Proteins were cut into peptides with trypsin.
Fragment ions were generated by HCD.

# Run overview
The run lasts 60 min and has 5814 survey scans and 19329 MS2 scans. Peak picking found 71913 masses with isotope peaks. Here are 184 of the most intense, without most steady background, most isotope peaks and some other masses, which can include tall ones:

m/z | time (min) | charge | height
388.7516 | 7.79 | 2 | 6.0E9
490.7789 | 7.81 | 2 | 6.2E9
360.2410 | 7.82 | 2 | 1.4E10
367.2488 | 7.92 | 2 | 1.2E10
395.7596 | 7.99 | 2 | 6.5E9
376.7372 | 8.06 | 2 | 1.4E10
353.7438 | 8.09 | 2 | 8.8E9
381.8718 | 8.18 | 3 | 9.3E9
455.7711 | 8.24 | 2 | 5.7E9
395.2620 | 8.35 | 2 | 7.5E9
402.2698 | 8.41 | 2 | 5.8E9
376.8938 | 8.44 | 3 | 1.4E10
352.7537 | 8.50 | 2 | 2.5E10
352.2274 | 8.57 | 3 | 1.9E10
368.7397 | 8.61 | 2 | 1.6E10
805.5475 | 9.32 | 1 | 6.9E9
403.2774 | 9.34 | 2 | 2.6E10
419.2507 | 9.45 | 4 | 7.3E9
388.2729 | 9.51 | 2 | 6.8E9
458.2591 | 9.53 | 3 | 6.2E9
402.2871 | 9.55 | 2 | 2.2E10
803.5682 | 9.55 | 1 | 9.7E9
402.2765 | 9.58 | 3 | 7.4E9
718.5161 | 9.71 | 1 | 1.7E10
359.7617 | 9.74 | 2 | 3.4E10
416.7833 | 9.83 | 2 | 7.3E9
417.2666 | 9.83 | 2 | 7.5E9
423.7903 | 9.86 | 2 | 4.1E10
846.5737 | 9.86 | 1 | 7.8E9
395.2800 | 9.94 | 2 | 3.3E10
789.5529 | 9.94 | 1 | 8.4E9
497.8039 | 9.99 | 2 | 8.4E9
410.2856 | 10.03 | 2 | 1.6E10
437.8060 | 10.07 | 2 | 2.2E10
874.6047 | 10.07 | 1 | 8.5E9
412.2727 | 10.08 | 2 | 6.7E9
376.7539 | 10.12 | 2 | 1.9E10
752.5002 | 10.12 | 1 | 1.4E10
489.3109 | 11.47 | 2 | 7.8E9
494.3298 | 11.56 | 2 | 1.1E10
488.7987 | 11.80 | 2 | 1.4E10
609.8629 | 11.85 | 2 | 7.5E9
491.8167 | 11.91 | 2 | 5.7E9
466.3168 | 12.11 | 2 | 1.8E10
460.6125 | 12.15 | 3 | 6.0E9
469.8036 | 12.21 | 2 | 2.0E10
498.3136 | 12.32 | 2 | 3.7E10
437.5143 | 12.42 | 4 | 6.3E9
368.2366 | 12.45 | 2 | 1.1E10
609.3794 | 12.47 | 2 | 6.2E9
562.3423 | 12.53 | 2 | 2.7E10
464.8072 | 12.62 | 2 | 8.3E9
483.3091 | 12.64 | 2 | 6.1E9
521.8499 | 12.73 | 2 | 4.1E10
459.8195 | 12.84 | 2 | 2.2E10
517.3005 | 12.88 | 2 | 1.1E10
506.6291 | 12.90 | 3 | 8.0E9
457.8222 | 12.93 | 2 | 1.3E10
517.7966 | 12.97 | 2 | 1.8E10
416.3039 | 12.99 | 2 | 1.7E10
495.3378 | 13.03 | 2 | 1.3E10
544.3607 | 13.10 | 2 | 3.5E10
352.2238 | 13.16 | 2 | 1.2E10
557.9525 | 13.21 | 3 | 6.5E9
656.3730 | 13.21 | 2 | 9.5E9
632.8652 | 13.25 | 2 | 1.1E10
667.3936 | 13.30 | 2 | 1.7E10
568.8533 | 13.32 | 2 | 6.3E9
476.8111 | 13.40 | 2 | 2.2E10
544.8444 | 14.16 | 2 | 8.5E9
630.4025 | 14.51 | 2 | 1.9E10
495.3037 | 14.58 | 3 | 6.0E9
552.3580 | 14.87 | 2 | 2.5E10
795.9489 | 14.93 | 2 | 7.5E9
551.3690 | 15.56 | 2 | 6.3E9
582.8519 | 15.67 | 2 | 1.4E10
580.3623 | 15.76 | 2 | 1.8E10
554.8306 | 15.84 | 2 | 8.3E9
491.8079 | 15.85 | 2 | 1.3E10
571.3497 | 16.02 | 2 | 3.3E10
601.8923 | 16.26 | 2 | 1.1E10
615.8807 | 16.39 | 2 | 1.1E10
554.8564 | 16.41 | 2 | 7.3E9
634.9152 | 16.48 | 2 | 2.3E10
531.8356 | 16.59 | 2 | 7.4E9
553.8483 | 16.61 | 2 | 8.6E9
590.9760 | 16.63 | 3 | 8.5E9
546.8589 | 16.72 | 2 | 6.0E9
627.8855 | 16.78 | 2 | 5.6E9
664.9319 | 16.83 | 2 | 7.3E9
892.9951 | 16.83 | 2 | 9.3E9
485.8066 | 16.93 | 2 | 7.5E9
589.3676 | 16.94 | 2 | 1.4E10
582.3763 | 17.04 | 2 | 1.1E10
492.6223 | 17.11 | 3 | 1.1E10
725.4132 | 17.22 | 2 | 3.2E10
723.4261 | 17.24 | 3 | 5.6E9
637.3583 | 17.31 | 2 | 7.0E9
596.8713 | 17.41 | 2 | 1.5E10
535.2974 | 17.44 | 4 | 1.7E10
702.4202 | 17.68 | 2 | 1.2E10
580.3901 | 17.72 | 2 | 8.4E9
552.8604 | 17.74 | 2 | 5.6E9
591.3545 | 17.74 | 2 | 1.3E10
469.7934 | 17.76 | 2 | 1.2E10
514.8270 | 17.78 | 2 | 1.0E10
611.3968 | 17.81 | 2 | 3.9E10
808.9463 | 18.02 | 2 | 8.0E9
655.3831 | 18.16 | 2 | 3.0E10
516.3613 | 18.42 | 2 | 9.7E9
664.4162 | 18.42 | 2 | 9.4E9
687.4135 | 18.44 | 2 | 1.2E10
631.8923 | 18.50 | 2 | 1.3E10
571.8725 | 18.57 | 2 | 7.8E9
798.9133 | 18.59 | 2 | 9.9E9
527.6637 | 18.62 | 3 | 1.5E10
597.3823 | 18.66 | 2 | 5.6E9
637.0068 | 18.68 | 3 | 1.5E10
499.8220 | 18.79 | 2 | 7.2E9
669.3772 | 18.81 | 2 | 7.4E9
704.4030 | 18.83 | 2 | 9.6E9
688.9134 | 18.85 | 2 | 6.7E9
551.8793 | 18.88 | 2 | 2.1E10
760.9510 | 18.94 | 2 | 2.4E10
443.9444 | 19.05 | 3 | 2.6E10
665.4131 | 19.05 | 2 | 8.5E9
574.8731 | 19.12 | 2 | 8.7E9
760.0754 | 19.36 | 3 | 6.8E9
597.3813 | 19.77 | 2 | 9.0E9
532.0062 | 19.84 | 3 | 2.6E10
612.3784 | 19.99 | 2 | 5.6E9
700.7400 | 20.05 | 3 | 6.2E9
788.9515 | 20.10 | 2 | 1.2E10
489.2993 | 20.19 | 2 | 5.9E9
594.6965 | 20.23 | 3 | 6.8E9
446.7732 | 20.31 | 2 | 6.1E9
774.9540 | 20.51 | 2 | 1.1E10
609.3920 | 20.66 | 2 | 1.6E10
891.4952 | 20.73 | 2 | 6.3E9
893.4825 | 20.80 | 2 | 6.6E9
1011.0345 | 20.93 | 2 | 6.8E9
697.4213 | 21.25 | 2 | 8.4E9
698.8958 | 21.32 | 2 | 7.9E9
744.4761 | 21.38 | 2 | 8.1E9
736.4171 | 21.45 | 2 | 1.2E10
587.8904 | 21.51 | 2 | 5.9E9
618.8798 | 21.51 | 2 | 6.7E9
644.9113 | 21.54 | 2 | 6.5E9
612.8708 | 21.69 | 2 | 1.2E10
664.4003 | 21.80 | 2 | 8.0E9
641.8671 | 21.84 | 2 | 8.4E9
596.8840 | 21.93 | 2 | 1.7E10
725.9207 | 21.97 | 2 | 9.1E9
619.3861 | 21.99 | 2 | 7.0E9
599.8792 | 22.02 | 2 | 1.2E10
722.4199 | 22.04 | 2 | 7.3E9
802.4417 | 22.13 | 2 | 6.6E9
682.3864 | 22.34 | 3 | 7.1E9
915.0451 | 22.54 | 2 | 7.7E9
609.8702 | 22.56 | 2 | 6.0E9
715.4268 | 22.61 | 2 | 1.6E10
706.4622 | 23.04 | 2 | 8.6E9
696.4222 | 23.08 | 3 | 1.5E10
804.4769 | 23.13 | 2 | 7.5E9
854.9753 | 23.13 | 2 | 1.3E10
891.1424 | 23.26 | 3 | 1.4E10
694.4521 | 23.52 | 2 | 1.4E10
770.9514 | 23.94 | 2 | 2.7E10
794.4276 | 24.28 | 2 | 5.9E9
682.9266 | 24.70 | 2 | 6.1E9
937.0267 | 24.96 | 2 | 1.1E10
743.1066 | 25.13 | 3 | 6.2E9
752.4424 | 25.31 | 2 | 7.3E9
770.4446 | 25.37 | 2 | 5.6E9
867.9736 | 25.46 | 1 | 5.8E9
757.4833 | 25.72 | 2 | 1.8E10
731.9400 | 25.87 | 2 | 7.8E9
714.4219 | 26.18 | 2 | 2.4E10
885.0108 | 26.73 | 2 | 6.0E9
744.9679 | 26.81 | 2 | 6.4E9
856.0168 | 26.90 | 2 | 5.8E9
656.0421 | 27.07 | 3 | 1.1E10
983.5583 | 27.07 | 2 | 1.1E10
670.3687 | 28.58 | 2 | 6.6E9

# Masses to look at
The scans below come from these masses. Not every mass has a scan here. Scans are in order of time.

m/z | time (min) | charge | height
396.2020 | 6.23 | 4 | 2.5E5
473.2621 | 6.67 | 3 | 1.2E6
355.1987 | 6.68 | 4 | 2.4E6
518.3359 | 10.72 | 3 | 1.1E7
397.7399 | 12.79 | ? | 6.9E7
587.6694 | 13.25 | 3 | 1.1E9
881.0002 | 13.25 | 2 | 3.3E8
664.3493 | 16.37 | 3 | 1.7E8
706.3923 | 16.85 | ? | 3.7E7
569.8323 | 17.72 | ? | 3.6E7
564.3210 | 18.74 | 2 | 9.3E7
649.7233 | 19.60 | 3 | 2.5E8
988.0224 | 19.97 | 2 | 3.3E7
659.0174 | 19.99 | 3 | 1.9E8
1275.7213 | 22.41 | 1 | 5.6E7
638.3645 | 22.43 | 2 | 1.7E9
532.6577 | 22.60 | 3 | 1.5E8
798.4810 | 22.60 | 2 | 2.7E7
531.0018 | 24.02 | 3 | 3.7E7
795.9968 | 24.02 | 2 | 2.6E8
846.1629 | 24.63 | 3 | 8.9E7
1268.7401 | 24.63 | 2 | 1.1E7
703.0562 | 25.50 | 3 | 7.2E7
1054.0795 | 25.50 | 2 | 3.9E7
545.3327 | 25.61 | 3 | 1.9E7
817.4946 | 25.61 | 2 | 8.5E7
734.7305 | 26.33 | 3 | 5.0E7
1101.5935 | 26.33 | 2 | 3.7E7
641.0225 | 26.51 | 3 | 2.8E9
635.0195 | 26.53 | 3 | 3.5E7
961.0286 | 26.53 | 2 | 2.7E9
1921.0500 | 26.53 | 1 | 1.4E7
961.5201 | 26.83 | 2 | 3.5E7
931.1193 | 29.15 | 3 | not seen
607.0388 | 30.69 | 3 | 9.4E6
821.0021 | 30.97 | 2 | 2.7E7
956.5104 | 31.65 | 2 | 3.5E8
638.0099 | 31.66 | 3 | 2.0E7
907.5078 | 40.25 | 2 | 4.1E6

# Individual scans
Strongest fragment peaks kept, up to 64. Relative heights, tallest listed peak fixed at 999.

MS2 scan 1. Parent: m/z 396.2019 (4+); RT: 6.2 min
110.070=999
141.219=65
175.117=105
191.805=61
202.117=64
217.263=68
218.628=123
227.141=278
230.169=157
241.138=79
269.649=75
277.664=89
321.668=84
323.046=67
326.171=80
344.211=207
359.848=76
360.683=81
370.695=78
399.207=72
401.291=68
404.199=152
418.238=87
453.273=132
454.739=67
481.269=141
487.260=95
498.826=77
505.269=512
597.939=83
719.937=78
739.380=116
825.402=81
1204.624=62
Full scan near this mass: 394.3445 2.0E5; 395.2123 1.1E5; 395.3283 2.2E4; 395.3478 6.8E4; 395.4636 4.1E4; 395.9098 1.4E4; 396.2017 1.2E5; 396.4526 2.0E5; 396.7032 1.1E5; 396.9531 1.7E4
Peak identities: 175.117 is y1 +R, 418.238 is y4 +GVS, 505.269 is y5 +S, 321.668 is y6^2+ +H, 739.380 is y7 +P, 344.211 is b1 +[+229.1629]-N, 481.269 is b2 +H, 241.138 is b2^2+, 359.848 is b8^3+, 487.260 is y5-H2O, 326.171 is b4-H2O^2+, 825.402 is b6-H2O, 453.273 is a2, 110.070 is immonium H, 230.169 is tag ion
Putative IDs:
1) [+229.1629]-NHTSSSPHSGVSR - good

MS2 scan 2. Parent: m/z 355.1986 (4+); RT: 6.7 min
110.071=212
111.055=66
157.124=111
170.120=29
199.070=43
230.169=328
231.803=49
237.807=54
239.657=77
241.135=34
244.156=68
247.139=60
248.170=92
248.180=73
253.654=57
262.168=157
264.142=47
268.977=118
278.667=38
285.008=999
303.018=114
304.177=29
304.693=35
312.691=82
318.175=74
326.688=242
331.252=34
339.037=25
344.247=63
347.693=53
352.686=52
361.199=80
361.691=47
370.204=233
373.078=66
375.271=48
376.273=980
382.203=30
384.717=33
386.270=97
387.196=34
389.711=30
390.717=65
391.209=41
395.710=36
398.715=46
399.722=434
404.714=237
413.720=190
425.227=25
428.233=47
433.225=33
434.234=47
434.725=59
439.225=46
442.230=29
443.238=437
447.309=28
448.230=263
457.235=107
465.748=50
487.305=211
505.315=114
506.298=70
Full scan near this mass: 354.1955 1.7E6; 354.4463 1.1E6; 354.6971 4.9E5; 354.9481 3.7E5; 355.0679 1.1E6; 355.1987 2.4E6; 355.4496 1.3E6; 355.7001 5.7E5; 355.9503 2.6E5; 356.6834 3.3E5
Peak identities: 376.273 is y1 +K[+229.1629], 505.315 is y2 +E, 448.230 is y6^2+, 386.270 is b1 +[+229.1629]-R, 262.168 is b2^2+ +H, 326.688 is b3^2+ +E, 370.204 is b4^2+ +S, 247.139 is b4^3+, 413.720 is b5^2+ +S, 457.235 is b6^2+ +S, 487.305 is y2-H2O, 244.156 is y2-H2O^2+, 439.225 is y6-H2O^2+, 506.298 is b2-NH3, 253.654 is b2-NH3^2+, 318.175 is b3-NH3^2+, 361.199 is b4-H2O^2+, 361.691 is b4-NH3^2+, 404.714 is b5-H2O^2+, 110.071 is immonium H, 230.169 is tag ion
Putative IDs:
1) [+229.1629]-RHESSSEK[+229.1629] - firm

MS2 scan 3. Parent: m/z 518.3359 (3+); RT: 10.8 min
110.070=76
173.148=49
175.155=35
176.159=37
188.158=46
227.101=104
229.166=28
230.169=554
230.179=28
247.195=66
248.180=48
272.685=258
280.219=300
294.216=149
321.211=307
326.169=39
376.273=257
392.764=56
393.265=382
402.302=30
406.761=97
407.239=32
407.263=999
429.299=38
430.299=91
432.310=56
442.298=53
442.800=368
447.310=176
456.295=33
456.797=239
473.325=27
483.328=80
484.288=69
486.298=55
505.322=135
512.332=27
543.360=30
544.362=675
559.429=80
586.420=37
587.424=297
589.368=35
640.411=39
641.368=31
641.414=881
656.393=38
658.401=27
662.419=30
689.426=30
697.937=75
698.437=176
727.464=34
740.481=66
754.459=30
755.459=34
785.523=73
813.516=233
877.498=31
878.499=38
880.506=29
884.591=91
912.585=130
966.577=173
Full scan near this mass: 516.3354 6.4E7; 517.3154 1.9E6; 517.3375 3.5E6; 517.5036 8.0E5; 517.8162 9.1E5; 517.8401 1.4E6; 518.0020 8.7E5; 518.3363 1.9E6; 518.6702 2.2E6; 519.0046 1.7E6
Peak identities: 376.273 is y1 +K[+229.1629], 447.310 is y2 +A, 544.362 is y3 +P, 272.685 is y3^2+, 641.414 is y4 +P, 321.211 is y4^2+, 740.481 is y5 +V, 966.577 is y7 +PE, 587.424 is b1 +[+229.1629]-K[+229.1629], 294.216 is b1^2+, 813.516 is b3 +PE, 407.263 is b3^2+, 912.585 is b4 +V, 456.797 is b4^2+, 505.322 is b5^2+ +P, 589.368 is b7^2+ +PA, 429.299 is y2-H2O, 559.429 is a1, 785.523 is a3, 884.591 is a4, 512.332 is precursor-H2O^3+, 227.101 is int PE, 326.169 is int PEV, 230.169 is tag ion
Putative IDs:
1) [+229.1629]-K[+229.1629]PEVPPAK[+229.1629] - firm

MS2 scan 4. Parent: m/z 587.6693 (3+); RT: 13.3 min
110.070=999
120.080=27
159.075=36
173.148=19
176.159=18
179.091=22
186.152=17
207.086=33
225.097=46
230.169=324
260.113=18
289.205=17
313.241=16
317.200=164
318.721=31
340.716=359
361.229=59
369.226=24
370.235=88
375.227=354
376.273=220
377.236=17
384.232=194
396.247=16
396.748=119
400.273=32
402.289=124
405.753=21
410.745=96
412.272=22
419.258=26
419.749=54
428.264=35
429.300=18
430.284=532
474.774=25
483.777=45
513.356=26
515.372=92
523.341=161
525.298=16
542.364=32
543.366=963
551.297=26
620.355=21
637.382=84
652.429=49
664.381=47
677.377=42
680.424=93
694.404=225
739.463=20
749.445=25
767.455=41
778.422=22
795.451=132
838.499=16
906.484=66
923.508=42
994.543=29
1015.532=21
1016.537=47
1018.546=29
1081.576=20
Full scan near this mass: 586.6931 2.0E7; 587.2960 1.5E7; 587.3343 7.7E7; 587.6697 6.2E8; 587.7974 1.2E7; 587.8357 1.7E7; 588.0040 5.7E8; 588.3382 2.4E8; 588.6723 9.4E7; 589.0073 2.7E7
Peak identities: 376.273 is y1 +K[+229.1629], 523.341 is y2 +F, 637.382 is y3 +N, 694.404 is y4 +G, 795.451 is y5 +T, 923.508 is y6 +Q, 994.543 is y7 +A, 1081.576 is y8 +S, 317.200 is b1 +[+229.1629]-S, 430.284 is b2 +I, 543.366 is b3 +I, 680.424 is b4 +H, 340.716 is b4^2+, 767.455 is b5 +S, 384.232 is b5^2+, 838.499 is b6 +A, 419.749 is b6^2+, 483.777 is b7^2+ +Q, 620.355 is y3-NH3, 677.377 is y4-NH3, 778.422 is y5-NH3, 906.484 is y6-NH3, 412.272 is b2-H2O, 749.445 is b5-H2O, 375.227 is b5-H2O^2+, 410.745 is b6-H2O^2+, 474.774 is b7-H2O^2+, 525.298 is b8-H2O^2+, 289.205 is a1, 402.289 is a2, 515.372 is a3, 652.429 is a4, 739.463 is a5, 159.075 is int SA, 207.086 is int HS-H2O, 225.097 is int HS, 110.070 is immonium H, 120.080 is immonium F, 230.169 is tag ion
Putative IDs:
1) [+229.1629]-SIIHSAQTGNFK[+229.1629] - firm

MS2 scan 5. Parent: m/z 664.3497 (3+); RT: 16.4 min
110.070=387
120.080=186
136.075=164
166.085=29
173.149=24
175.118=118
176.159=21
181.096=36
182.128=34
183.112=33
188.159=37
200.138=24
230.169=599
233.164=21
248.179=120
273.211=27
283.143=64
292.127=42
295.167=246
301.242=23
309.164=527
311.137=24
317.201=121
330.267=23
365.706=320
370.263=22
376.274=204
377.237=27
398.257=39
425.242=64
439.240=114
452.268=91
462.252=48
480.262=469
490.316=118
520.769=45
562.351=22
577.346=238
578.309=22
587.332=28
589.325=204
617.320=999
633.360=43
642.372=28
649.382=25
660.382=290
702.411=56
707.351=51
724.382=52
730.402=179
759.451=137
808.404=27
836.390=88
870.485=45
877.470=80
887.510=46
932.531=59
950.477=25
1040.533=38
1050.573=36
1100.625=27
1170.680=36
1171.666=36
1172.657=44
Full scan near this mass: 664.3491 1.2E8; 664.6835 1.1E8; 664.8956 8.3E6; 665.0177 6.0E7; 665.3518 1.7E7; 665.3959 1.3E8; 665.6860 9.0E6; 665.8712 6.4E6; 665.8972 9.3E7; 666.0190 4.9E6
Peak identities: 376.274 is y1 +K[+229.1629], 490.316 is y2 +N, 577.346 is y3 +S, 724.382 is y4 +M[+15.9949], 317.201 is b1 +[+229.1629]-S, 480.262 is b2 +Y, 617.320 is b3 +H, 309.164 is b3^2+, 730.402 is b4 +I, 365.706 is b4^2+, 877.470 is b5 +F, 439.240 is b5^2+, 1040.533 is b6 +Y, 520.769 is b6^2+, 660.382 is y4-CH4SO, 707.351 is y4-NH3, 759.451 is y5-CH4SO, 887.510 is y6-CH4SO, 1050.573 is y7-CH4SO, 462.252 is b2-H2O, 452.268 is a2, 589.325 is a3, 702.411 is a4, 283.143 is int FY-CO, 292.127 is int YQ, 311.137 is int FY, 110.070 is immonium H, 120.080 is immonium F, 136.075 is immonium Y, 230.169 is tag ion
Putative IDs:
1) [+229.1629]-SYHIFYQVM[+15.9949]SNK[+229.1629] - firm

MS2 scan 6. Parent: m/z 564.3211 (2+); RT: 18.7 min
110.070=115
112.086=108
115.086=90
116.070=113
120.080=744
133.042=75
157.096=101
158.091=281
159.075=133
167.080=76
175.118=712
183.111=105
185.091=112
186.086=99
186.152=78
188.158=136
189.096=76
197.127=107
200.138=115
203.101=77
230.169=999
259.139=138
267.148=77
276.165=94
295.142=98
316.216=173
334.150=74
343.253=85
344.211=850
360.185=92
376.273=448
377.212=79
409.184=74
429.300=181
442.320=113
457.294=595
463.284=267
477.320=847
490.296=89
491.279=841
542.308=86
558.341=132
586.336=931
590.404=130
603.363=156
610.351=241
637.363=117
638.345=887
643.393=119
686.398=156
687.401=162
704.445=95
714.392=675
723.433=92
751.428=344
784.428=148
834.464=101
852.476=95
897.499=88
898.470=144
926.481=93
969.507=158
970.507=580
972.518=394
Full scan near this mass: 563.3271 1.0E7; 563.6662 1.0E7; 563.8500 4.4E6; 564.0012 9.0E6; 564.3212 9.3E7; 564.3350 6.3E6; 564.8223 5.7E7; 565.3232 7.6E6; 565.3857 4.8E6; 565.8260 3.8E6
Peak identities: 175.118 is y1 +R, 276.165 is y2 +T, 377.212 is y3 +T, 490.296 is y4 +L, 637.363 is y5 +F, 784.428 is y6 +F, 344.211 is b1 +[+229.1629]-N, 491.279 is b2 +F, 638.345 is b3 +F, 751.428 is b4 +L, 852.476 is b5 +T, 158.091 is y1-NH3, 259.139 is y2-NH3, 360.185 is y3-NH3, 834.464 is b5-H2O, 316.216 is a1, 463.284 is a2, 610.351 is a3, 723.433 is a4, 112.086 is immonium R-NH3, 120.080 is immonium F, 230.169 is tag ion
Putative IDs:
1) [+229.1629]-NFFLTTR - firm

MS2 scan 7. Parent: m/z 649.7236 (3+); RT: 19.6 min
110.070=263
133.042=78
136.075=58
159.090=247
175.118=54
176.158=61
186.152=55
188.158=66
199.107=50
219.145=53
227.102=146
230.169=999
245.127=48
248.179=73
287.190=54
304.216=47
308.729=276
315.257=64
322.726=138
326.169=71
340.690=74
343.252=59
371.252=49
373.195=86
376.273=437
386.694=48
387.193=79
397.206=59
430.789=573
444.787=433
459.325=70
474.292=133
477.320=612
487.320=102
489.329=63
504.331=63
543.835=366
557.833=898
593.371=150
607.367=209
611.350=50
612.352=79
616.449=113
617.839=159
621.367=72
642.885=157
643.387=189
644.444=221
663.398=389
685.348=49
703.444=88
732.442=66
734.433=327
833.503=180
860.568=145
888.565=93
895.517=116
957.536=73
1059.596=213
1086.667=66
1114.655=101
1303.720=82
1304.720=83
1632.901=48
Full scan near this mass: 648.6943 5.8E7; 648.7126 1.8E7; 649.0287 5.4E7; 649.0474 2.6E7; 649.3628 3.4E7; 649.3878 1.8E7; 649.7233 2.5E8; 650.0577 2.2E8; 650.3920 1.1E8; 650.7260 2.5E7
Peak identities: 376.273 is y1 +K[+229.1629], 477.320 is y2 +T, 663.398 is y3 +W, 734.433 is y4 +A, 833.503 is y5 +V, 1059.596 is y7 +PE, 1303.720 is y9 +PF, 287.190 is b1 +[+229.1629]-G, 644.444 is b2 +K[+229.1629], 322.726 is b2^2+, 371.252 is b3^2+ +P, 888.565 is b4 +F, 444.787 is b4^2+, 1114.655 is b6 +PE, 557.833 is b6^2+, 607.367 is b7^2+ +V, 642.885 is b8^2+ +A, 616.449 is a2, 860.568 is a4, 1086.667 is a6, 199.107 is int PE-CO, 227.102 is int PE, 245.127 is int PF, 326.169 is int PEV, 397.206 is int PEVA, 159.090 is immonium W, 230.169 is tag ion, 643.387 is b8^2+ isotope, 1304.720 is y9 isotope
Putative IDs:
1) [+229.1629]-GK[+229.1629]PFPEVAWTK[+229.1629] - firm

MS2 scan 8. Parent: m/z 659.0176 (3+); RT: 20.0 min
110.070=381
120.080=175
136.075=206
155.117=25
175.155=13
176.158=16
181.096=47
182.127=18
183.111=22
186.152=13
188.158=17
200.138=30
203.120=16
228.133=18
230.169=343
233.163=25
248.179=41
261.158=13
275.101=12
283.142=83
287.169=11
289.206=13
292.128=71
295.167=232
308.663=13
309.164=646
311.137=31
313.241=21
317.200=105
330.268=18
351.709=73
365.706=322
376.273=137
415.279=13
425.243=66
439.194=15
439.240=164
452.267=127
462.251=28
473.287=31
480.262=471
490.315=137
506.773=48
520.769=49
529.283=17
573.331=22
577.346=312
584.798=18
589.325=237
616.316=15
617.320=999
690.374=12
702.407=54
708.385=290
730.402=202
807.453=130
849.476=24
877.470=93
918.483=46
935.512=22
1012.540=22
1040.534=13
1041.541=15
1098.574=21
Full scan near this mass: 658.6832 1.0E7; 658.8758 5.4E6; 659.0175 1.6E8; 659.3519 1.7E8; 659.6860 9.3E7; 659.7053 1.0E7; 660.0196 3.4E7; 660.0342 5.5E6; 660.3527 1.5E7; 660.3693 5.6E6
Against scan 5, this peptide measures about 16.00 Da lighter. Recurring here: scan 5's b4^2+, b5, b5^2+, b6, b6^2+, y1, y2 and y3. Moved by the same mass: that scan's y4 to 708.385.
Peak identities: 376.273 is y1 +K[+229.1629], 490.315 is y2 +N, 577.346 is y3 +S, 708.385 is y4 +M, 807.453 is y5 +V, 935.512 is y6 +Q, 1098.574 is y7 +Y, 317.200 is b1 +[+229.1629]-S, 480.262 is b2 +Y, 617.320 is b3 +H, 309.164 is b3^2+, 730.402 is b4 +I, 365.706 is b4^2+, 877.470 is b5 +F, 439.240 is b5^2+, 1040.534 is b6 +Y, 520.769 is b6^2+, 584.798 is b7^2+ +Q, 473.287 is y2-NH3, 690.374 is y4-H2O, 918.483 is y6-NH3, 462.251 is b2-H2O, 289.206 is a1, 452.267 is a2, 589.325 is a3, 702.407 is a4, 849.476 is a5, 1012.540 is a6, 200.138 is int QV-CO, 228.133 is int QV, 233.163 is int IF-CO, 261.158 is int IF, 283.142 is int FY-CO, 292.128 is int YQ, 311.137 is int FY, 439.194 is int FYQ, 110.070 is immonium H, 120.080 is immonium F, 136.075 is immonium Y, 230.169 is tag ion, 1041.541 is b6 isotope
Putative IDs:
1) [+229.1629]-SYHIFYQVMSNK[+229.1629] - firm

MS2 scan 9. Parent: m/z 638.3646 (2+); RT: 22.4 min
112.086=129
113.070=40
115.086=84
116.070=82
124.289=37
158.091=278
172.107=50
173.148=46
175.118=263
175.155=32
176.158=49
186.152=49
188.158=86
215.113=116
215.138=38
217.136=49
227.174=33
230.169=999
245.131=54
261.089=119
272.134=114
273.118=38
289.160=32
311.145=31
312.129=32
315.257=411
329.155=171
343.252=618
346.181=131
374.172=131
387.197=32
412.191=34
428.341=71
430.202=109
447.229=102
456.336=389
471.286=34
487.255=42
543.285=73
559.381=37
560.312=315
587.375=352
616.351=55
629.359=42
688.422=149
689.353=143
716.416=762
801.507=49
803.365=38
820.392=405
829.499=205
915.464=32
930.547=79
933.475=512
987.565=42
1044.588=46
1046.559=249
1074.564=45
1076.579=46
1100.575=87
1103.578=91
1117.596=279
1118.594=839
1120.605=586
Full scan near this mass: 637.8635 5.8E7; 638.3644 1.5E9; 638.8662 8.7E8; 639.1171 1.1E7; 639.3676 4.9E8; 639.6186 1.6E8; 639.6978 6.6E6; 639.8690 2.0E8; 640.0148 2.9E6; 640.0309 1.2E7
Peak identities: 175.118 is y1 +R, 289.160 is y3 +GG, 346.181 is y4 +G, 447.229 is y5 +T, 560.312 is y6 +L, 689.353 is y7 +E, 820.392 is y8 +M, 933.475 is y9 +I, 343.252 is b1 +[+229.1629]-L, 456.336 is b2 +I, 587.375 is b3 +M, 716.416 is b4 +E, 829.499 is b5 +L, 930.547 is b6 +T, 987.565 is b7 +G, 1044.588 is b8 +G, 158.091 is y1-NH3, 215.113 is y2-NH3, 272.134 is y3-NH3, 329.155 is y4-NH3, 430.202 is y5-NH3, 543.285 is y6-NH3, 803.365 is y8-NH3, 915.464 is y9-H2O, 315.257 is a1, 428.341 is a2, 559.381 is a3, 688.422 is a4, 801.507 is a5, 629.359 is precursor-H2O^2+, 215.138 is int LT, 217.136 is int IM-CO, 245.131 is int IM, 261.089 is int ME, 273.118 is int TGGG, 374.172 is int IME, 487.255 is int IMEL, 112.086 is immonium R-NH3, 230.169 is tag ion
Putative IDs:
1) [+229.1629]-LIMELTGGGR - firm

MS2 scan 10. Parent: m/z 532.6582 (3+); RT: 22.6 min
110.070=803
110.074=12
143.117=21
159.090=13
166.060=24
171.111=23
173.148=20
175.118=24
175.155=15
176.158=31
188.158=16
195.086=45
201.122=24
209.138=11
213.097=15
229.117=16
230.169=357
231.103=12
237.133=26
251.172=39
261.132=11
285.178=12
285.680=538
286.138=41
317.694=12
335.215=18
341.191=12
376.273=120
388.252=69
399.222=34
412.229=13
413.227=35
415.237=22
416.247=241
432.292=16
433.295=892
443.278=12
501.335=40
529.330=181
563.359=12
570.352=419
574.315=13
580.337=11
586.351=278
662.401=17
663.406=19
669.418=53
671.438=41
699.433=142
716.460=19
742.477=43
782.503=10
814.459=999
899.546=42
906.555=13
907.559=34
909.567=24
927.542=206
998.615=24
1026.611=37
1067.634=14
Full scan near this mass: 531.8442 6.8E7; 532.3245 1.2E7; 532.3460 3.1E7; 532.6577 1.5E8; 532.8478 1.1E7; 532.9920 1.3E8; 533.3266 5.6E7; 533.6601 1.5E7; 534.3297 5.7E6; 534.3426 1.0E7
Peak identities: 376.273 is y1 +K[+229.1629], 433.295 is y2 +G, 570.352 is y3 +H, 285.680 is y3^2+, 669.418 is y4 +V, 335.215 is y4^2+, 782.503 is y5 +L, 1067.634 is y8 +GLD, 416.247 is b1 +[+229.1629]-W, 529.330 is b2 +I, 586.351 is b3 +G, 699.433 is b4 +L, 814.459 is b5 +D, 927.542 is b6 +L, 1026.611 is b7 +V, 388.252 is a1, 501.335 is a2, 671.438 is a4, 899.546 is a6, 998.615 is a7, 143.117 is int IG-CO, 171.111 is int IG, 195.086 is int HG, 201.122 is int LD-CO, 209.138 is int VH-CO, 229.117 is int LD, 237.133 is int VH, 286.138 is int GLD, 399.222 is int IGLD, 110.070 is immonium H, 159.090 is immonium W, 230.169 is tag ion
Putative IDs:
1) [+229.1629]-WIGLDLVHGK[+229.1629] - firm

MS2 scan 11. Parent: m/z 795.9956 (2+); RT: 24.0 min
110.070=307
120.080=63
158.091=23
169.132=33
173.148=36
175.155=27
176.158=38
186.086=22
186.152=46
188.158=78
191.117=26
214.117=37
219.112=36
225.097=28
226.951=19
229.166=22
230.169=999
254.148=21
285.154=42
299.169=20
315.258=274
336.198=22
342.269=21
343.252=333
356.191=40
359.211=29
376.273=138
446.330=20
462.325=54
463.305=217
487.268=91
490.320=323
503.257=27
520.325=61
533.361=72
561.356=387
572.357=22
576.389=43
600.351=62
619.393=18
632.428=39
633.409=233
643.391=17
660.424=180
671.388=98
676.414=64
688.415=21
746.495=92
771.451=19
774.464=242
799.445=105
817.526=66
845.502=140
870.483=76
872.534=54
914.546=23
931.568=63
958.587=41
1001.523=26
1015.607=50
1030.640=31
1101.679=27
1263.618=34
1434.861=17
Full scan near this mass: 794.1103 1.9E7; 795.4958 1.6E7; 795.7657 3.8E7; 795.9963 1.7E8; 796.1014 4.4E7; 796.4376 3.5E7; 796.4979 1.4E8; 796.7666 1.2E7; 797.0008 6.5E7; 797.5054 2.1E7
Peak identities: 376.273 is y1 +K[+229.1629], 463.305 is y2 +S, 576.389 is y3 +I, 633.409 is y4 +G, 746.495 is y5 +I, 817.526 is y6 +A, 931.568 is y7 +N, 1030.640 is y8 +V, 1101.679 is y9 +A, 343.252 is b1 +[+229.1629]-I, 490.320 is b2 +F, 561.356 is b3 +A, 660.424 is b4 +V, 774.464 is b5 +N, 845.502 is b6 +A, 958.587 is b7 +I, 1015.607 is b8 +G, 914.546 is y7-NH3, 315.258 is a1, 462.325 is a2, 533.361 is a3, 632.428 is a4, 158.091 is int NA-CO, 186.086 is int NA, 191.117 is int FA-CO, 214.117 is int VN, 219.112 is int FA, 285.154 is int AVN, 299.169 is int NAI, 356.191 is int AVNA, 120.080 is immonium F, 230.169 is tag ion
Putative IDs:
1) [+229.1629]-IFAVNAIGISK[+229.1629] - good

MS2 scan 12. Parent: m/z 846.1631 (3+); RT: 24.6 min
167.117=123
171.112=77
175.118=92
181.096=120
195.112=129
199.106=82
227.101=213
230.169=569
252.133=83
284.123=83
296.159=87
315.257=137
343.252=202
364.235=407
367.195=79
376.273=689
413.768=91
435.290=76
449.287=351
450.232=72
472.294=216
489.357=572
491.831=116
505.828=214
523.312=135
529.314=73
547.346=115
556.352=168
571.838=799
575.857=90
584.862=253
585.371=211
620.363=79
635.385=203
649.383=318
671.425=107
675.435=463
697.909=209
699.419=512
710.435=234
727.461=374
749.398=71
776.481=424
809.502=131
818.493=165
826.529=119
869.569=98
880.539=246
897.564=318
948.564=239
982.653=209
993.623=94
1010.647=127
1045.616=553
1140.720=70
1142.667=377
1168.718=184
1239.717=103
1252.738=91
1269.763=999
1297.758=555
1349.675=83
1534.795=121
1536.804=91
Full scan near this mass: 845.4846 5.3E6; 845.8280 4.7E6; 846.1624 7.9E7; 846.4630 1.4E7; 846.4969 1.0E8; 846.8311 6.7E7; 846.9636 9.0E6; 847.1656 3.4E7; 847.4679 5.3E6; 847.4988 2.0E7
Peak identities: 376.273 is y1 +K[+229.1629], 489.357 is y2 +L, 675.435 is y3 +W, 776.481 is y4 +T, 948.564 is y6 +TA, 1045.616 is y7 +P, 523.312 is y7^2+, 1142.667 is y8 +P, 571.838 is y8^2+, 1239.717 is y9 +P, 620.363 is y9^2+, 343.252 is b1 +[+229.1629]-L, 727.461 is b4 +RLD, 364.235 is b4^2+, 826.529 is b5 +V, 413.768 is b5^2+, 897.564 is b6 +A, 449.287 is b6^2+, 1010.647 is b7 +I, 505.828 is b7^2+, 556.352 is b8^2+ +T, 1168.718 is b9 +G, 584.862 is b9^2+, 1297.758 is b10 +E, 649.383 is b10^2+, 697.909 is b11^2+ +P, 710.435 is b4-NH3, 809.502 is b5-NH3, 880.539 is b6-NH3, 993.623 is b7-NH3, 547.346 is b8-H2O^2+, 575.857 is b9-H2O^2+, 315.257 is a1, 869.569 is a6, 982.653 is a7, 1140.720 is a9, 1269.763 is a10, 167.117 is int PP-CO, 171.112 is int VA, 181.096 is int PT-H2O, 195.112 is int PP, 199.106 is int PT, 227.101 is int EP, 284.123 is int GEP, 296.159 is int PPT, 367.195 is int PPTA, 230.169 is tag ion
Putative IDs:
1) [+229.1629]-LRLDVAITGEPPPTATWLK[+229.1629] - firm

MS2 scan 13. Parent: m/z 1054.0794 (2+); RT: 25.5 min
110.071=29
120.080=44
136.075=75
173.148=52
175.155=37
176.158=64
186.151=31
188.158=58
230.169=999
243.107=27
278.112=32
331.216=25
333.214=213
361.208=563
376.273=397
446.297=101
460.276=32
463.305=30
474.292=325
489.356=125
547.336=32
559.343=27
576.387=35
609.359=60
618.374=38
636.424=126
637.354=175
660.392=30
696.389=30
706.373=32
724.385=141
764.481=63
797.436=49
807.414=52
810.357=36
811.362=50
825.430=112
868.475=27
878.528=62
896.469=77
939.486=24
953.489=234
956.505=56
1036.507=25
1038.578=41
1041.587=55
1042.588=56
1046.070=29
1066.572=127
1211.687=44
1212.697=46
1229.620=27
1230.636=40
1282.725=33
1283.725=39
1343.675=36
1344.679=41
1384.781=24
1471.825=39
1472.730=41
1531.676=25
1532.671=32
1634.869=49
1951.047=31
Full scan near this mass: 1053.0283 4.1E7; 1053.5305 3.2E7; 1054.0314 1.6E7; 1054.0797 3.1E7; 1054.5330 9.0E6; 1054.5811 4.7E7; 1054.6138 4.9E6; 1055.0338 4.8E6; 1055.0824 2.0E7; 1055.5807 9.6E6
Peak identities: 376.273 is y1 +K[+229.1629], 489.356 is y2 +I, 636.424 is y3 +F, 764.481 is y4 +Q, 878.528 is y5 +N, 1041.587 is y6 +Y, 1211.687 is y8 +GL, 1282.725 is y9 +A, 361.208 is b1 +[+229.1629]-M, 474.292 is b2 +I, 637.354 is b3 +Y, 724.385 is b4 +S, 825.430 is b5 +T, 896.469 is b6 +A, 953.489 is b7 +G, 1066.572 is b8 +L, 1343.675 is b10 +YN, 706.373 is b4-H2O, 807.414 is b5-H2O, 333.214 is a1, 446.297 is a2, 609.359 is a3, 696.389 is a4, 797.436 is a5, 868.475 is a6, 1038.578 is a8, 243.107 is int NQ, 278.112 is int YN, 120.080 is immonium F, 136.075 is immonium Y, 230.169 is tag ion, 1042.588 is y6 isotope, 1212.697 is y8 isotope, 1283.725 is y9 isotope, 1344.679 is b10 isotope
Putative IDs:
1) [+229.1629]-MIYSTAGLYNQFIK[+229.1629] - firm

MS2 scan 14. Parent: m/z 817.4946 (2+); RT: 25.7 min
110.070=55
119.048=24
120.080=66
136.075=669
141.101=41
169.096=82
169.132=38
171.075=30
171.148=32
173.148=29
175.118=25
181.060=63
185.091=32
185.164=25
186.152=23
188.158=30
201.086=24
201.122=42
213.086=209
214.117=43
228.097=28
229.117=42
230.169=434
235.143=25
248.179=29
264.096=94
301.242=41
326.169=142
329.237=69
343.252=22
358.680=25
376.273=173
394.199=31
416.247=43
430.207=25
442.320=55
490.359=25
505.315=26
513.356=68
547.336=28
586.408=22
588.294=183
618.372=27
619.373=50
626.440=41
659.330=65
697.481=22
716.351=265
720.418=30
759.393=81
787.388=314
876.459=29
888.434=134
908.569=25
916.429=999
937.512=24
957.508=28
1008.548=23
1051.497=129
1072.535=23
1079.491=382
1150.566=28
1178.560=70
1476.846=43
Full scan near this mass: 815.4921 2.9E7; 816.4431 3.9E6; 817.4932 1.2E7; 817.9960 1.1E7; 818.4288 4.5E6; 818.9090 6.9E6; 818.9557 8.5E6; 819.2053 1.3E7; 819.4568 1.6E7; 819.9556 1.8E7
Peak identities: 376.273 is y1 +K[+229.1629], 505.315 is y2 +E, 937.512 is y6, 1008.548 is y7 +A, 329.237 is b1 +[+229.1629]-V, 442.320 is b2 +L, 513.356 is b3 +A, 626.440 is b4 +L, 697.481 is b5 +A, 301.242 is a1, 120.080 is immonium F, 230.169 is tag ion
Putative IDs:
1) [+229.1629]-VLALAGFEVEK[+229.1629] - good

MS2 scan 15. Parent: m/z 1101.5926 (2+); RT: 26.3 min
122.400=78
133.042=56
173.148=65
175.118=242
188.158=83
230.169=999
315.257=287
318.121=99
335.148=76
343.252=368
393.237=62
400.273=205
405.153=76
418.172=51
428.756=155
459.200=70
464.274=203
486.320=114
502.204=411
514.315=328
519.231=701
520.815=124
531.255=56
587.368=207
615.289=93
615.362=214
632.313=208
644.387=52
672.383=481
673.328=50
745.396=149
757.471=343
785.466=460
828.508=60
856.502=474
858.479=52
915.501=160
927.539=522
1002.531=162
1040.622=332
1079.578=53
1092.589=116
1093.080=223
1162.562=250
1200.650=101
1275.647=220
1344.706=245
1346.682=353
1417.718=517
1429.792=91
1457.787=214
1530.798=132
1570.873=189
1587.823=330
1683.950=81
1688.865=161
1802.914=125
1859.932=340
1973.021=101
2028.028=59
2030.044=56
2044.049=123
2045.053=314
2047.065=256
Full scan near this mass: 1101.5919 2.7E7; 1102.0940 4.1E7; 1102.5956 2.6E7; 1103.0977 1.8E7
Peak identities: 175.118 is y1 +R, 335.148 is y2 +C[+57.0215], 519.231 is y4 +PS, 632.313 is y5 +L, 745.396 is y6 +L, 858.479 is y7 +L, 915.501 is y8 +G, 1002.531 is y9 +S, 1162.562 is y10 +C[+57.0215], 1275.647 is y11 +L, 1346.682 is y12 +A, 1417.718 is y13 +A, 1530.798 is y14 +I, 1587.823 is y15 +G, 1688.865 is y16 +T, 1802.914 is y17 +N, 1859.932 is y18 +G, 343.252 is b1 +[+229.1629]-L, 400.273 is b2 +G, 514.315 is b3 +N, 615.362 is b4 +T, 672.383 is b5 +G, 785.466 is b6 +I, 856.502 is b7 +A, 927.539 is b8 +A, 1040.622 is b9 +L, 1200.650 is b10 +C[+57.0215], 1344.706 is b12 +SG, 1457.787 is b13 +L, 1570.873 is b14 +L, 1683.950 is b15 +L, 318.121 is y2-NH3, 405.153 is y3-NH3, 502.204 is y4-NH3, 615.289 is y5-NH3, 315.257 is a1, 486.320 is a3, 587.368 is a4, 644.387 is a5, 757.471 is a6, 828.508 is a7, 1429.792 is a13, 1092.589 is precursor-H2O^2+, 1093.080 is precursor-NH3^2+, 418.172 is int LC[+57.0215]SG, 133.042 is immonium C(cam), 230.169 is tag ion
Putative IDs:
1) [+229.1629]-LGNTGIAALC[+57.0215]SGLLLPSC[+57.0215]R - firm

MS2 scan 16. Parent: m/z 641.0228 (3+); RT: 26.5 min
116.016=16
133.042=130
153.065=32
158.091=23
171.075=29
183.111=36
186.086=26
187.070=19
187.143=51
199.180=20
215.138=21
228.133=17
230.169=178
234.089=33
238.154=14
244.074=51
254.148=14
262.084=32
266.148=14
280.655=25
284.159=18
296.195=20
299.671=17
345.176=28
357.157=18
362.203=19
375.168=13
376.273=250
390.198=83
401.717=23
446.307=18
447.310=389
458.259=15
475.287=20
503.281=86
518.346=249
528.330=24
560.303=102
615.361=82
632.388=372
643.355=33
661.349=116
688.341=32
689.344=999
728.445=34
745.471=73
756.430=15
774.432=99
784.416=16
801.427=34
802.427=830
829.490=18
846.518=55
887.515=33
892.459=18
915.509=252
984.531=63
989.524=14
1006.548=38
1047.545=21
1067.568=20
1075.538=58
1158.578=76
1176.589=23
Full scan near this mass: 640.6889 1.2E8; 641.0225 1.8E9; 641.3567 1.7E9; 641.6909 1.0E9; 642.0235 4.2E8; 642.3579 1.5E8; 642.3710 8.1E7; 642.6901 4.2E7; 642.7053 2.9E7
Peak identities: 376.273 is y1 +K[+229.1629], 447.310 is y2 +A, 518.346 is y3 +A, 632.388 is y4 +N, 745.471 is y5 +L, 846.518 is y6 +T, 1006.548 is y7 +C[+57.0215], 390.198 is b1 +[+229.1629]-C[+57.0215], 503.281 is b2 +L, 560.303 is b3 +G, 689.344 is b4 +E, 802.427 is b5 +L, 915.509 is b6 +I, 1075.538 is b7 +C[+57.0215], 1176.589 is b8 +T, 615.361 is y4-NH3, 728.445 is y5-NH3, 829.490 is y6-NH3, 989.524 is y7-NH3, 784.416 is b5-H2O, 1158.578 is b8-H2O, 362.203 is a1, 475.287 is a2, 661.349 is a4, 774.432 is a5, 887.515 is a6, 1047.545 is a7, 158.091 is int NA-CO, 186.086 is int NA, 187.070 is int GE, 187.143 is int TL-CO, 215.138 is int TL, 228.133 is int LN, 234.089 is int C[+57.0215]T-CO, 244.074 is int C[+57.0215]T-H2O, 262.084 is int C[+57.0215]T, 357.157 is int IC[+57.0215]T-H2O, 375.168 is int IC[+57.0215]T, 133.042 is immonium C(cam), 230.169 is tag ion
Putative IDs:
1) [+229.1629]-C[+57.0215]LGELIC[+57.0215]TLNAAK[+229.1629] - firm

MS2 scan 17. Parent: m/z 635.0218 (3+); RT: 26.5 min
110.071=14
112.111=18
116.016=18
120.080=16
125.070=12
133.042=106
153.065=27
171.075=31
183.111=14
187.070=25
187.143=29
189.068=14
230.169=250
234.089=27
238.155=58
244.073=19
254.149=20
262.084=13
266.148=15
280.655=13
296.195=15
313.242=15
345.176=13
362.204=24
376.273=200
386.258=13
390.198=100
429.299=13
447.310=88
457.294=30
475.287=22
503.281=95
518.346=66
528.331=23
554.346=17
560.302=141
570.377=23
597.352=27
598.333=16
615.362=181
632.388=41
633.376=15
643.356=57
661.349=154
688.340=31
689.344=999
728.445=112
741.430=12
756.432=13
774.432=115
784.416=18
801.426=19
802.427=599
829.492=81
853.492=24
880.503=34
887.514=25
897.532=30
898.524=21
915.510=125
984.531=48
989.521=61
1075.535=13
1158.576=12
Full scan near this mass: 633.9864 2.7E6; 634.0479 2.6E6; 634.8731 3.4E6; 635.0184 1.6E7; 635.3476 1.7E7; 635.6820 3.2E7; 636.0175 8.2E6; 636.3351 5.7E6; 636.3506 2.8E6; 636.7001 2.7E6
Compared with scan 16, this peptide measures about 18.00 Da lighter. Shared peaks include that scan's b4, b5, b6, b7, y1, y2, y3 and y4. Shifted by that mass: scan 16's b8 to 1158.576.
Peak identities: 376.273 is y1 +K[+229.1629], 447.310 is y2 +A, 518.346 is y3 +A, 632.388 is y4 +N, 390.198 is b1 +[+229.1629]-C[+57.0215], 503.281 is b2 +L, 560.302 is b3 +G, 689.344 is b4 +E, 802.427 is b5 +L, 915.510 is b6 +I, 1075.535 is b7 +C[+57.0215], 1158.576 is b8 +T[-18.0106], 429.299 is y2-H2O, 615.362 is y4-NH3, 728.445 is y5-NH3, 784.416 is b5-H2O, 362.204 is a1, 475.287 is a2, 661.349 is a4, 774.432 is a5, 887.514 is a6, 187.070 is int GE, 244.073 is int C[+57.0215]T[-18.0106], 133.042 is immonium C(cam), 230.169 is tag ion
Putative IDs:
1) [+229.1629]-C[+57.0215]LGELIC[+57.0215]T[-18.0106]LNAAK[+229.1629] - good

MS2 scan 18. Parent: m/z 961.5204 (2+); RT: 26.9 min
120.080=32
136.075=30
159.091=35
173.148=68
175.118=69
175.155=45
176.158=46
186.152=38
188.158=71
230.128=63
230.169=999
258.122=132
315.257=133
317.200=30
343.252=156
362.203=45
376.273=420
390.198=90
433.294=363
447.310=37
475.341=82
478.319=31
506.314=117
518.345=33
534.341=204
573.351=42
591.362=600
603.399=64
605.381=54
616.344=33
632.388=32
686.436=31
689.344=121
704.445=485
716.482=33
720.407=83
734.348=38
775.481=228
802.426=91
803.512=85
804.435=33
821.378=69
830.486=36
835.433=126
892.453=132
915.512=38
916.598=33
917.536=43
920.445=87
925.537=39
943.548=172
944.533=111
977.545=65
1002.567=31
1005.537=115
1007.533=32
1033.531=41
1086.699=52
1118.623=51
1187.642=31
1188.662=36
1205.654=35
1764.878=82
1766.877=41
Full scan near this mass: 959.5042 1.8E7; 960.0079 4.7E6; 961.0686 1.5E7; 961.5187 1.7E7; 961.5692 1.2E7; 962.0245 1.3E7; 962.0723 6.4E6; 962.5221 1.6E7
Peak identities: 376.273 is y1 +K[+229.1629], 447.310 is y2 +A, 518.345 is y3 +A, 1007.533 is y7, 390.198 is b1 +[+229.1629]-C[+57.0215], 689.344 is b4 +LGE, 802.426 is b5 +L, 915.512 is b6 +I, 616.344 is y4-NH3, 362.203 is a1, 230.169 is tag ion
Putative IDs:
1) [+229.1629]-C[+57.0215]LGELIC[+57.0215]TLN[+0.9840]AAK[+229.1629] - speculative

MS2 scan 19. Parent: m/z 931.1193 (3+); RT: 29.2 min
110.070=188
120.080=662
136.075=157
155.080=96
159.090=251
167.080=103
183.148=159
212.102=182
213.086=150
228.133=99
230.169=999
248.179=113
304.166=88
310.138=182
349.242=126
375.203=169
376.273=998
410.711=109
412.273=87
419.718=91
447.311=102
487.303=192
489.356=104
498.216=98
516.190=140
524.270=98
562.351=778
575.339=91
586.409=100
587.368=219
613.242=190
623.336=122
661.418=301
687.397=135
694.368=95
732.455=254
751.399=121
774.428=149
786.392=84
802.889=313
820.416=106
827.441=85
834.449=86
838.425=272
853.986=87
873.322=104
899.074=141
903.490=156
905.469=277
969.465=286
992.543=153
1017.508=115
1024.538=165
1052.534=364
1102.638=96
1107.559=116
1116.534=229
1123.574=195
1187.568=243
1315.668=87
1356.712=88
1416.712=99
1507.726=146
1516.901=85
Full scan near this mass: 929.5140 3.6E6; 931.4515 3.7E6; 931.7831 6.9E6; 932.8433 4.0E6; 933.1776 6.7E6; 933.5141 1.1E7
Peak identities: 376.273 is y1 +K[+229.1629], 562.351 is y2 +W, 661.418 is y3 +V, 732.455 is y4 +A, 992.543 is y6 +ME, 1107.559 is y7 +D, 1507.726 is y11, 802.889 is y12^2+ +P, 524.270 is b2 +[+229.1629]-FM[+15.9949], 623.336 is b3 +V, 751.399 is b4 +Q, 838.425 is b5 +S, 969.465 is b6 +M, 1116.534 is b7 +F, 1187.568 is b8 +A, 687.397 is b4-CH4SO, 774.428 is b5-CH4SO, 820.416 is b5-H2O, 905.469 is b6-CH4SO, 1052.534 is b7-CH4SO, 1123.574 is b8-CH4SO, 349.242 is a1, 213.086 is int PD, 228.133 is int VQ, 310.138 is int PPD, 498.216 is int PPDTS, 516.190 is int PDTSD, 613.242 is int PPDTSD, 120.080 is immonium F, 159.090 is immonium W, 230.169 is tag ion
Putative IDs:
1) [+229.1629]-FM[+15.9949]VQSMFAPPDTSDMEAVWK[+229.1629] - firm

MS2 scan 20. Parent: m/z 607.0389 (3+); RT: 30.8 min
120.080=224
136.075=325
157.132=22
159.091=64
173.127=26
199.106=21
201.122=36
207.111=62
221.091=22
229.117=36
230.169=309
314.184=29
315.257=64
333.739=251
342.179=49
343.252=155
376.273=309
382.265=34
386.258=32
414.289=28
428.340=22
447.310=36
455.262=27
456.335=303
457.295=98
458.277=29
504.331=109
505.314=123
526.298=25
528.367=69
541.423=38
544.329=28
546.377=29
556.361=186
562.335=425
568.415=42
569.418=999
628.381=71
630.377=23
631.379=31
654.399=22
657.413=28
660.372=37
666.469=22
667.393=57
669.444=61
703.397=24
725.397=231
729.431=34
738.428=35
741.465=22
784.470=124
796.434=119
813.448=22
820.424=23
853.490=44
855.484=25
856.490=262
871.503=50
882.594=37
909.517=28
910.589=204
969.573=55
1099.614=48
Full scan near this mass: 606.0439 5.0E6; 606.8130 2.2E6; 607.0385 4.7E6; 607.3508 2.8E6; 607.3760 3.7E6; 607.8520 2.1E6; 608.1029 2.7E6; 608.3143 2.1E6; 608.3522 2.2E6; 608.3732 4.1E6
Peak identities: 376.273 is y1 +K[+229.1629], 505.314 is y2 +E, 562.335 is y3 +G, 725.397 is y4 +Y, 796.434 is y5 +A, 909.517 is y6 +L, 455.262 is y6^2+, 343.252 is b1 +[+229.1629]-I, 456.335 is b2 +I, 569.418 is b3 +I, 666.469 is b4 +P, 910.589 is b6 +PF, 544.329 is y3-H2O, 315.257 is a1, 428.340 is a2, 541.423 is a3, 882.594 is a6, 221.091 is int YG, 342.179 is int PPF, 526.298 is int PPFLA, 120.080 is immonium F, 136.075 is immonium Y, 230.169 is tag ion
Putative IDs:
1) [+229.1629]-IIIPPFLAYGEK[+229.1629] - firm

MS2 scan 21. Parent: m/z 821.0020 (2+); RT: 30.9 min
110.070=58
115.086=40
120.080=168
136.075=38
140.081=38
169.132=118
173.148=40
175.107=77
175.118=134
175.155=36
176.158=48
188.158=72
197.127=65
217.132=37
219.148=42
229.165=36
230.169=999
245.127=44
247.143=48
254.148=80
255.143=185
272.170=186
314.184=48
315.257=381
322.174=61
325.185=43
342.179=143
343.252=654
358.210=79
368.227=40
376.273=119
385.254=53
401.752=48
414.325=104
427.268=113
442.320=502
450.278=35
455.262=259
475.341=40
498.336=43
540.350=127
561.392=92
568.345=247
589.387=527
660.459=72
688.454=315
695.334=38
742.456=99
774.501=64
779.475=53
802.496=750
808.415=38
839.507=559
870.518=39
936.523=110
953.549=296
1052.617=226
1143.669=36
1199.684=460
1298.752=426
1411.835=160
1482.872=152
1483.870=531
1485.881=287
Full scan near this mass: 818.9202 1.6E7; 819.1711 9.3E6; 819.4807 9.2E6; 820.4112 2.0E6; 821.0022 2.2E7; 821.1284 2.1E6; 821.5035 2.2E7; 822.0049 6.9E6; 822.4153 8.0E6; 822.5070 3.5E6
Peak identities: 175.118 is y1 +R, 272.170 is y2 +P, 385.254 is y3 +L, 498.336 is y4 +L, 742.456 is y6 +PF, 839.507 is y7 +P, 953.549 is y8 +N, 1052.617 is y9 +V, 1199.684 is y10 +F, 1298.752 is y11 +V, 343.252 is b1 +[+229.1629]-L, 442.320 is b2 +V, 589.387 is b3 +F, 688.454 is b4 +V, 802.496 is b5 +N, 1143.669 is b8 +PPF, 255.143 is y2-NH3, 368.227 is y3-NH3, 936.523 is y8-NH3, 315.257 is a1, 414.325 is a2, 561.392 is a3, 660.459 is a4, 774.501 is a5, 217.132 is int PF-CO, 219.148 is int VF-CO, 245.127 is int PF, 247.143 is int VF, 342.179 is int PPF, 358.210 is int PFL, 455.262 is int PPFL, 568.345 is int PPFLL, 120.080 is immonium F, 230.169 is tag ion
Putative IDs:
1) [+229.1629]-LVFVNPPFLLPR - firm

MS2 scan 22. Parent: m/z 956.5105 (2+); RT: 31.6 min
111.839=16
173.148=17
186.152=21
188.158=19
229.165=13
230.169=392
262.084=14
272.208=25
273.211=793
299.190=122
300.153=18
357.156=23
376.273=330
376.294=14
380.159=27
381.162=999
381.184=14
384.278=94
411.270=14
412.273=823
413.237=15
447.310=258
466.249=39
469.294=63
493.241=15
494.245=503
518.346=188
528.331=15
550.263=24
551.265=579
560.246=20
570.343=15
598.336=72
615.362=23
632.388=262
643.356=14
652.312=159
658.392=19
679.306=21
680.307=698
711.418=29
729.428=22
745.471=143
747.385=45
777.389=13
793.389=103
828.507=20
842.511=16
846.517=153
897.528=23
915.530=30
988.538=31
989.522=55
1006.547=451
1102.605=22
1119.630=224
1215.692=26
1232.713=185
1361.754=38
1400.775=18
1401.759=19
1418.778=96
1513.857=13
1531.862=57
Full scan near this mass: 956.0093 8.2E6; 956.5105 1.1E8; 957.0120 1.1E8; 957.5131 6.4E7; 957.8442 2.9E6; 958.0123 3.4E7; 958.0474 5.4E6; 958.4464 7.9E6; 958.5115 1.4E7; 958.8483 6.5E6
Relative to scan 16, this peptide measures about 9.04 Da lighter. Recurring here: that scan's y1, y2, y3, y4, y5, y6 and y7. Shifted by that mass: scan 16's b1 to 381.162, b2 to 494.245, b3 to 551.265, b4 to 680.307, b5 to 793.389.
Peak identities: 376.273 is y1 +K[+229.1629], 447.310 is y2 +A, 518.346 is y3 +A, 632.388 is y4 +N, 745.471 is y5 +L, 846.517 is y6 +T, 1006.547 is y7 +C[+57.0215], 1119.630 is y8 +I, 1232.713 is y9 +L, 1361.754 is y10 +E, 1418.778 is y11 +G, 1531.862 is y12 +L, 381.162 is b1 +[+229.1629]-C[+47.9847], 494.245 is b2 +L, 551.265 is b3 +G, 680.307 is b4 +E, 793.389 is b5 +L, 615.362 is y4-NH3, 828.507 is y6-H2O, 988.538 is y7-H2O, 989.522 is y7-NH3, 1102.605 is y8-NH3, 1215.692 is y9-NH3, 1400.775 is y11-H2O, 1401.759 is y11-NH3, 1513.857 is y12-H2O, 466.249 is a2, 652.312 is a4, 262.084 is int C[+57.0215]T, 300.153 is int LGE, 413.237 is int LGEL, 230.169 is tag ion
Putative IDs:
1) [+229.1629]-C[+47.9847]LGELIC[+57.0215]TLNAAK[+229.1629] - good

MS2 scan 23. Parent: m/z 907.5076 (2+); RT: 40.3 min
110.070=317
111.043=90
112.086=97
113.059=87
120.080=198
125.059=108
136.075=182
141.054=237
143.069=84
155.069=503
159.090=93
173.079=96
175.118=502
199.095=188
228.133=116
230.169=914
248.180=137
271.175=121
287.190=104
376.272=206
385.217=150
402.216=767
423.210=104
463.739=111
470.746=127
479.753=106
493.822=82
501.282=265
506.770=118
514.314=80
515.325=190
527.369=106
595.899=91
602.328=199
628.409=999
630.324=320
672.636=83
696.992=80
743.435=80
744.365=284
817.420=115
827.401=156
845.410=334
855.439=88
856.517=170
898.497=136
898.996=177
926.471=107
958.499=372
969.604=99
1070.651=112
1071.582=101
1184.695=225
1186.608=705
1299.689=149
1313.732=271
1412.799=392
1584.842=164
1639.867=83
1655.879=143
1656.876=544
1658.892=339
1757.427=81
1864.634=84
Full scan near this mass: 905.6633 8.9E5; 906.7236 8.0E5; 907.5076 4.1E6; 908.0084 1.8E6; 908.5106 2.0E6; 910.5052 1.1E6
Peak identities: 175.118 is y1 +R, 515.325 is y5, 628.409 is y6 +I, 743.435 is y7 +D, 856.517 is y8 +L, 969.604 is y9 +I, 1070.651 is y10 +T, 1184.695 is y11 +N, 1313.732 is y12 +E, 287.190 is b1 +[+229.1629]-G, 402.216 is b2 +D, 501.282 is b3 +V, 630.324 is b4 +E, 744.365 is b5 +N, 845.410 is b6 +T, 958.499 is b7 +I, 1071.582 is b8 +L, 1186.608 is b9 +D, 1299.689 is b10 +I, 271.175 is y2-NH3, 385.217 is y4-NH3, 827.401 is b6-H2O, 602.328 is a4, 817.420 is a6, 898.497 is precursor-H2O^2+, 898.996 is precursor-NH3^2+, 228.133 is int LGG, 112.086 is immonium R-NH3, 230.169 is tag ion
Putative IDs:
1) [+229.1629]-GDVENTILDILGGLR - firm

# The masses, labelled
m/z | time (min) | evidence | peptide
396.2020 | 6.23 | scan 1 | [+229.1629]-NHTSSSPHSGVSR
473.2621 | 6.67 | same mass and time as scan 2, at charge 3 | [+229.1629]-RHESSSEK[+229.1629]
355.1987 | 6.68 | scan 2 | [+229.1629]-RHESSSEK[+229.1629]
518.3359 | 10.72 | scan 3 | [+229.1629]-K[+229.1629]PEVPPAK[+229.1629]
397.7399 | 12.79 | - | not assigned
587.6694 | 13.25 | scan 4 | [+229.1629]-SIIHSAQTGNFK[+229.1629]
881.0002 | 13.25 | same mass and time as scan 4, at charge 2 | [+229.1629]-SIIHSAQTGNFK[+229.1629]
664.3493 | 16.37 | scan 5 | [+229.1629]-SYHIFYQVM[+15.9949]SNK[+229.1629]
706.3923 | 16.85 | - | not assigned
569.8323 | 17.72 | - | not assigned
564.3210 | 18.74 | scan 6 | [+229.1629]-NFFLTTR
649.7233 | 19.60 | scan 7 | [+229.1629]-GK[+229.1629]PFPEVAWTK[+229.1629]
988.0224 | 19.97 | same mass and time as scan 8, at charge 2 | [+229.1629]-SYHIFYQVMSNK[+229.1629]
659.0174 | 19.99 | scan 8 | [+229.1629]-SYHIFYQVMSNK[+229.1629]
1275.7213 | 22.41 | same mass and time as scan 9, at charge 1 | [+229.1629]-LIMELTGGGR
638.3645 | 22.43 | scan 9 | [+229.1629]-LIMELTGGGR
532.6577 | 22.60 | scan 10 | [+229.1629]-WIGLDLVHGK[+229.1629]
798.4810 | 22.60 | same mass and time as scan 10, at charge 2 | [+229.1629]-WIGLDLVHGK[+229.1629]
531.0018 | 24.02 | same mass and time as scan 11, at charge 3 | [+229.1629]-IFAVNAIGISK[+229.1629]
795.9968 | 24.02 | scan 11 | [+229.1629]-IFAVNAIGISK[+229.1629]
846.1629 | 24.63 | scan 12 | [+229.1629]-LRLDVAITGEPPPTATWLK[+229.1629]
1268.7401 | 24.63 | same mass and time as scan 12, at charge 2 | [+229.1629]-LRLDVAITGEPPPTATWLK[+229.1629]
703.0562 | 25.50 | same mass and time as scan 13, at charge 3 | [+229.1629]-MIYSTAGLYNQFIK[+229.1629]
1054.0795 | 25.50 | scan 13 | [+229.1629]-MIYSTAGLYNQFIK[+229.1629]
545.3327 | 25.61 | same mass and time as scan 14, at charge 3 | [+229.1629]-VLALAGFEVEK[+229.1629]
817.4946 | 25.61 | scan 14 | [+229.1629]-VLALAGFEVEK[+229.1629]
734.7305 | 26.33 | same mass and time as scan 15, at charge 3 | [+229.1629]-LGNTGIAALC[+57.0215]SGLLLPSC[+57.0215]R
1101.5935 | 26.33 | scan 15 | [+229.1629]-LGNTGIAALC[+57.0215]SGLLLPSC[+57.0215]R
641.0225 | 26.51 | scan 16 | [+229.1629]-C[+57.0215]LGELIC[+57.0215]TLNAAK[+229.1629]
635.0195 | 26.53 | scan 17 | [+229.1629]-C[+57.0215]LGELIC[+57.0215]T[-18.0106]LNAAK[+229.1629]
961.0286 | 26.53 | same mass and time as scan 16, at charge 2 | [+229.1629]-C[+57.0215]LGELIC[+57.0215]TLNAAK[+229.1629]
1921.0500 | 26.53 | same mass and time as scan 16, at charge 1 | [+229.1629]-C[+57.0215]LGELIC[+57.0215]TLNAAK[+229.1629]
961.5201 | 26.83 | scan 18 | [+229.1629]-C[+57.0215]LGELIC[+57.0215]TLN[+0.9840]AAK[+229.1629] (only a guess)
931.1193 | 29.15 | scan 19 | [+229.1629]-FM[+15.9949]VQSMFAPPDTSDMEAVWK[+229.1629]
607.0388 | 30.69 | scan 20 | [+229.1629]-IIIPPFLAYGEK[+229.1629]
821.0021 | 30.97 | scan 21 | [+229.1629]-LVFVNPPFLLPR
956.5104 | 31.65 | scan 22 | [+229.1629]-C[+47.9847]LGELIC[+57.0215]TLNAAK[+229.1629]
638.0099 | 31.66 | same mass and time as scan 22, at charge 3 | [+229.1629]-C[+47.9847]LGELIC[+57.0215]TLNAAK[+229.1629]
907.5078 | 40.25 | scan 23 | [+229.1629]-GDVENTILDILGGLR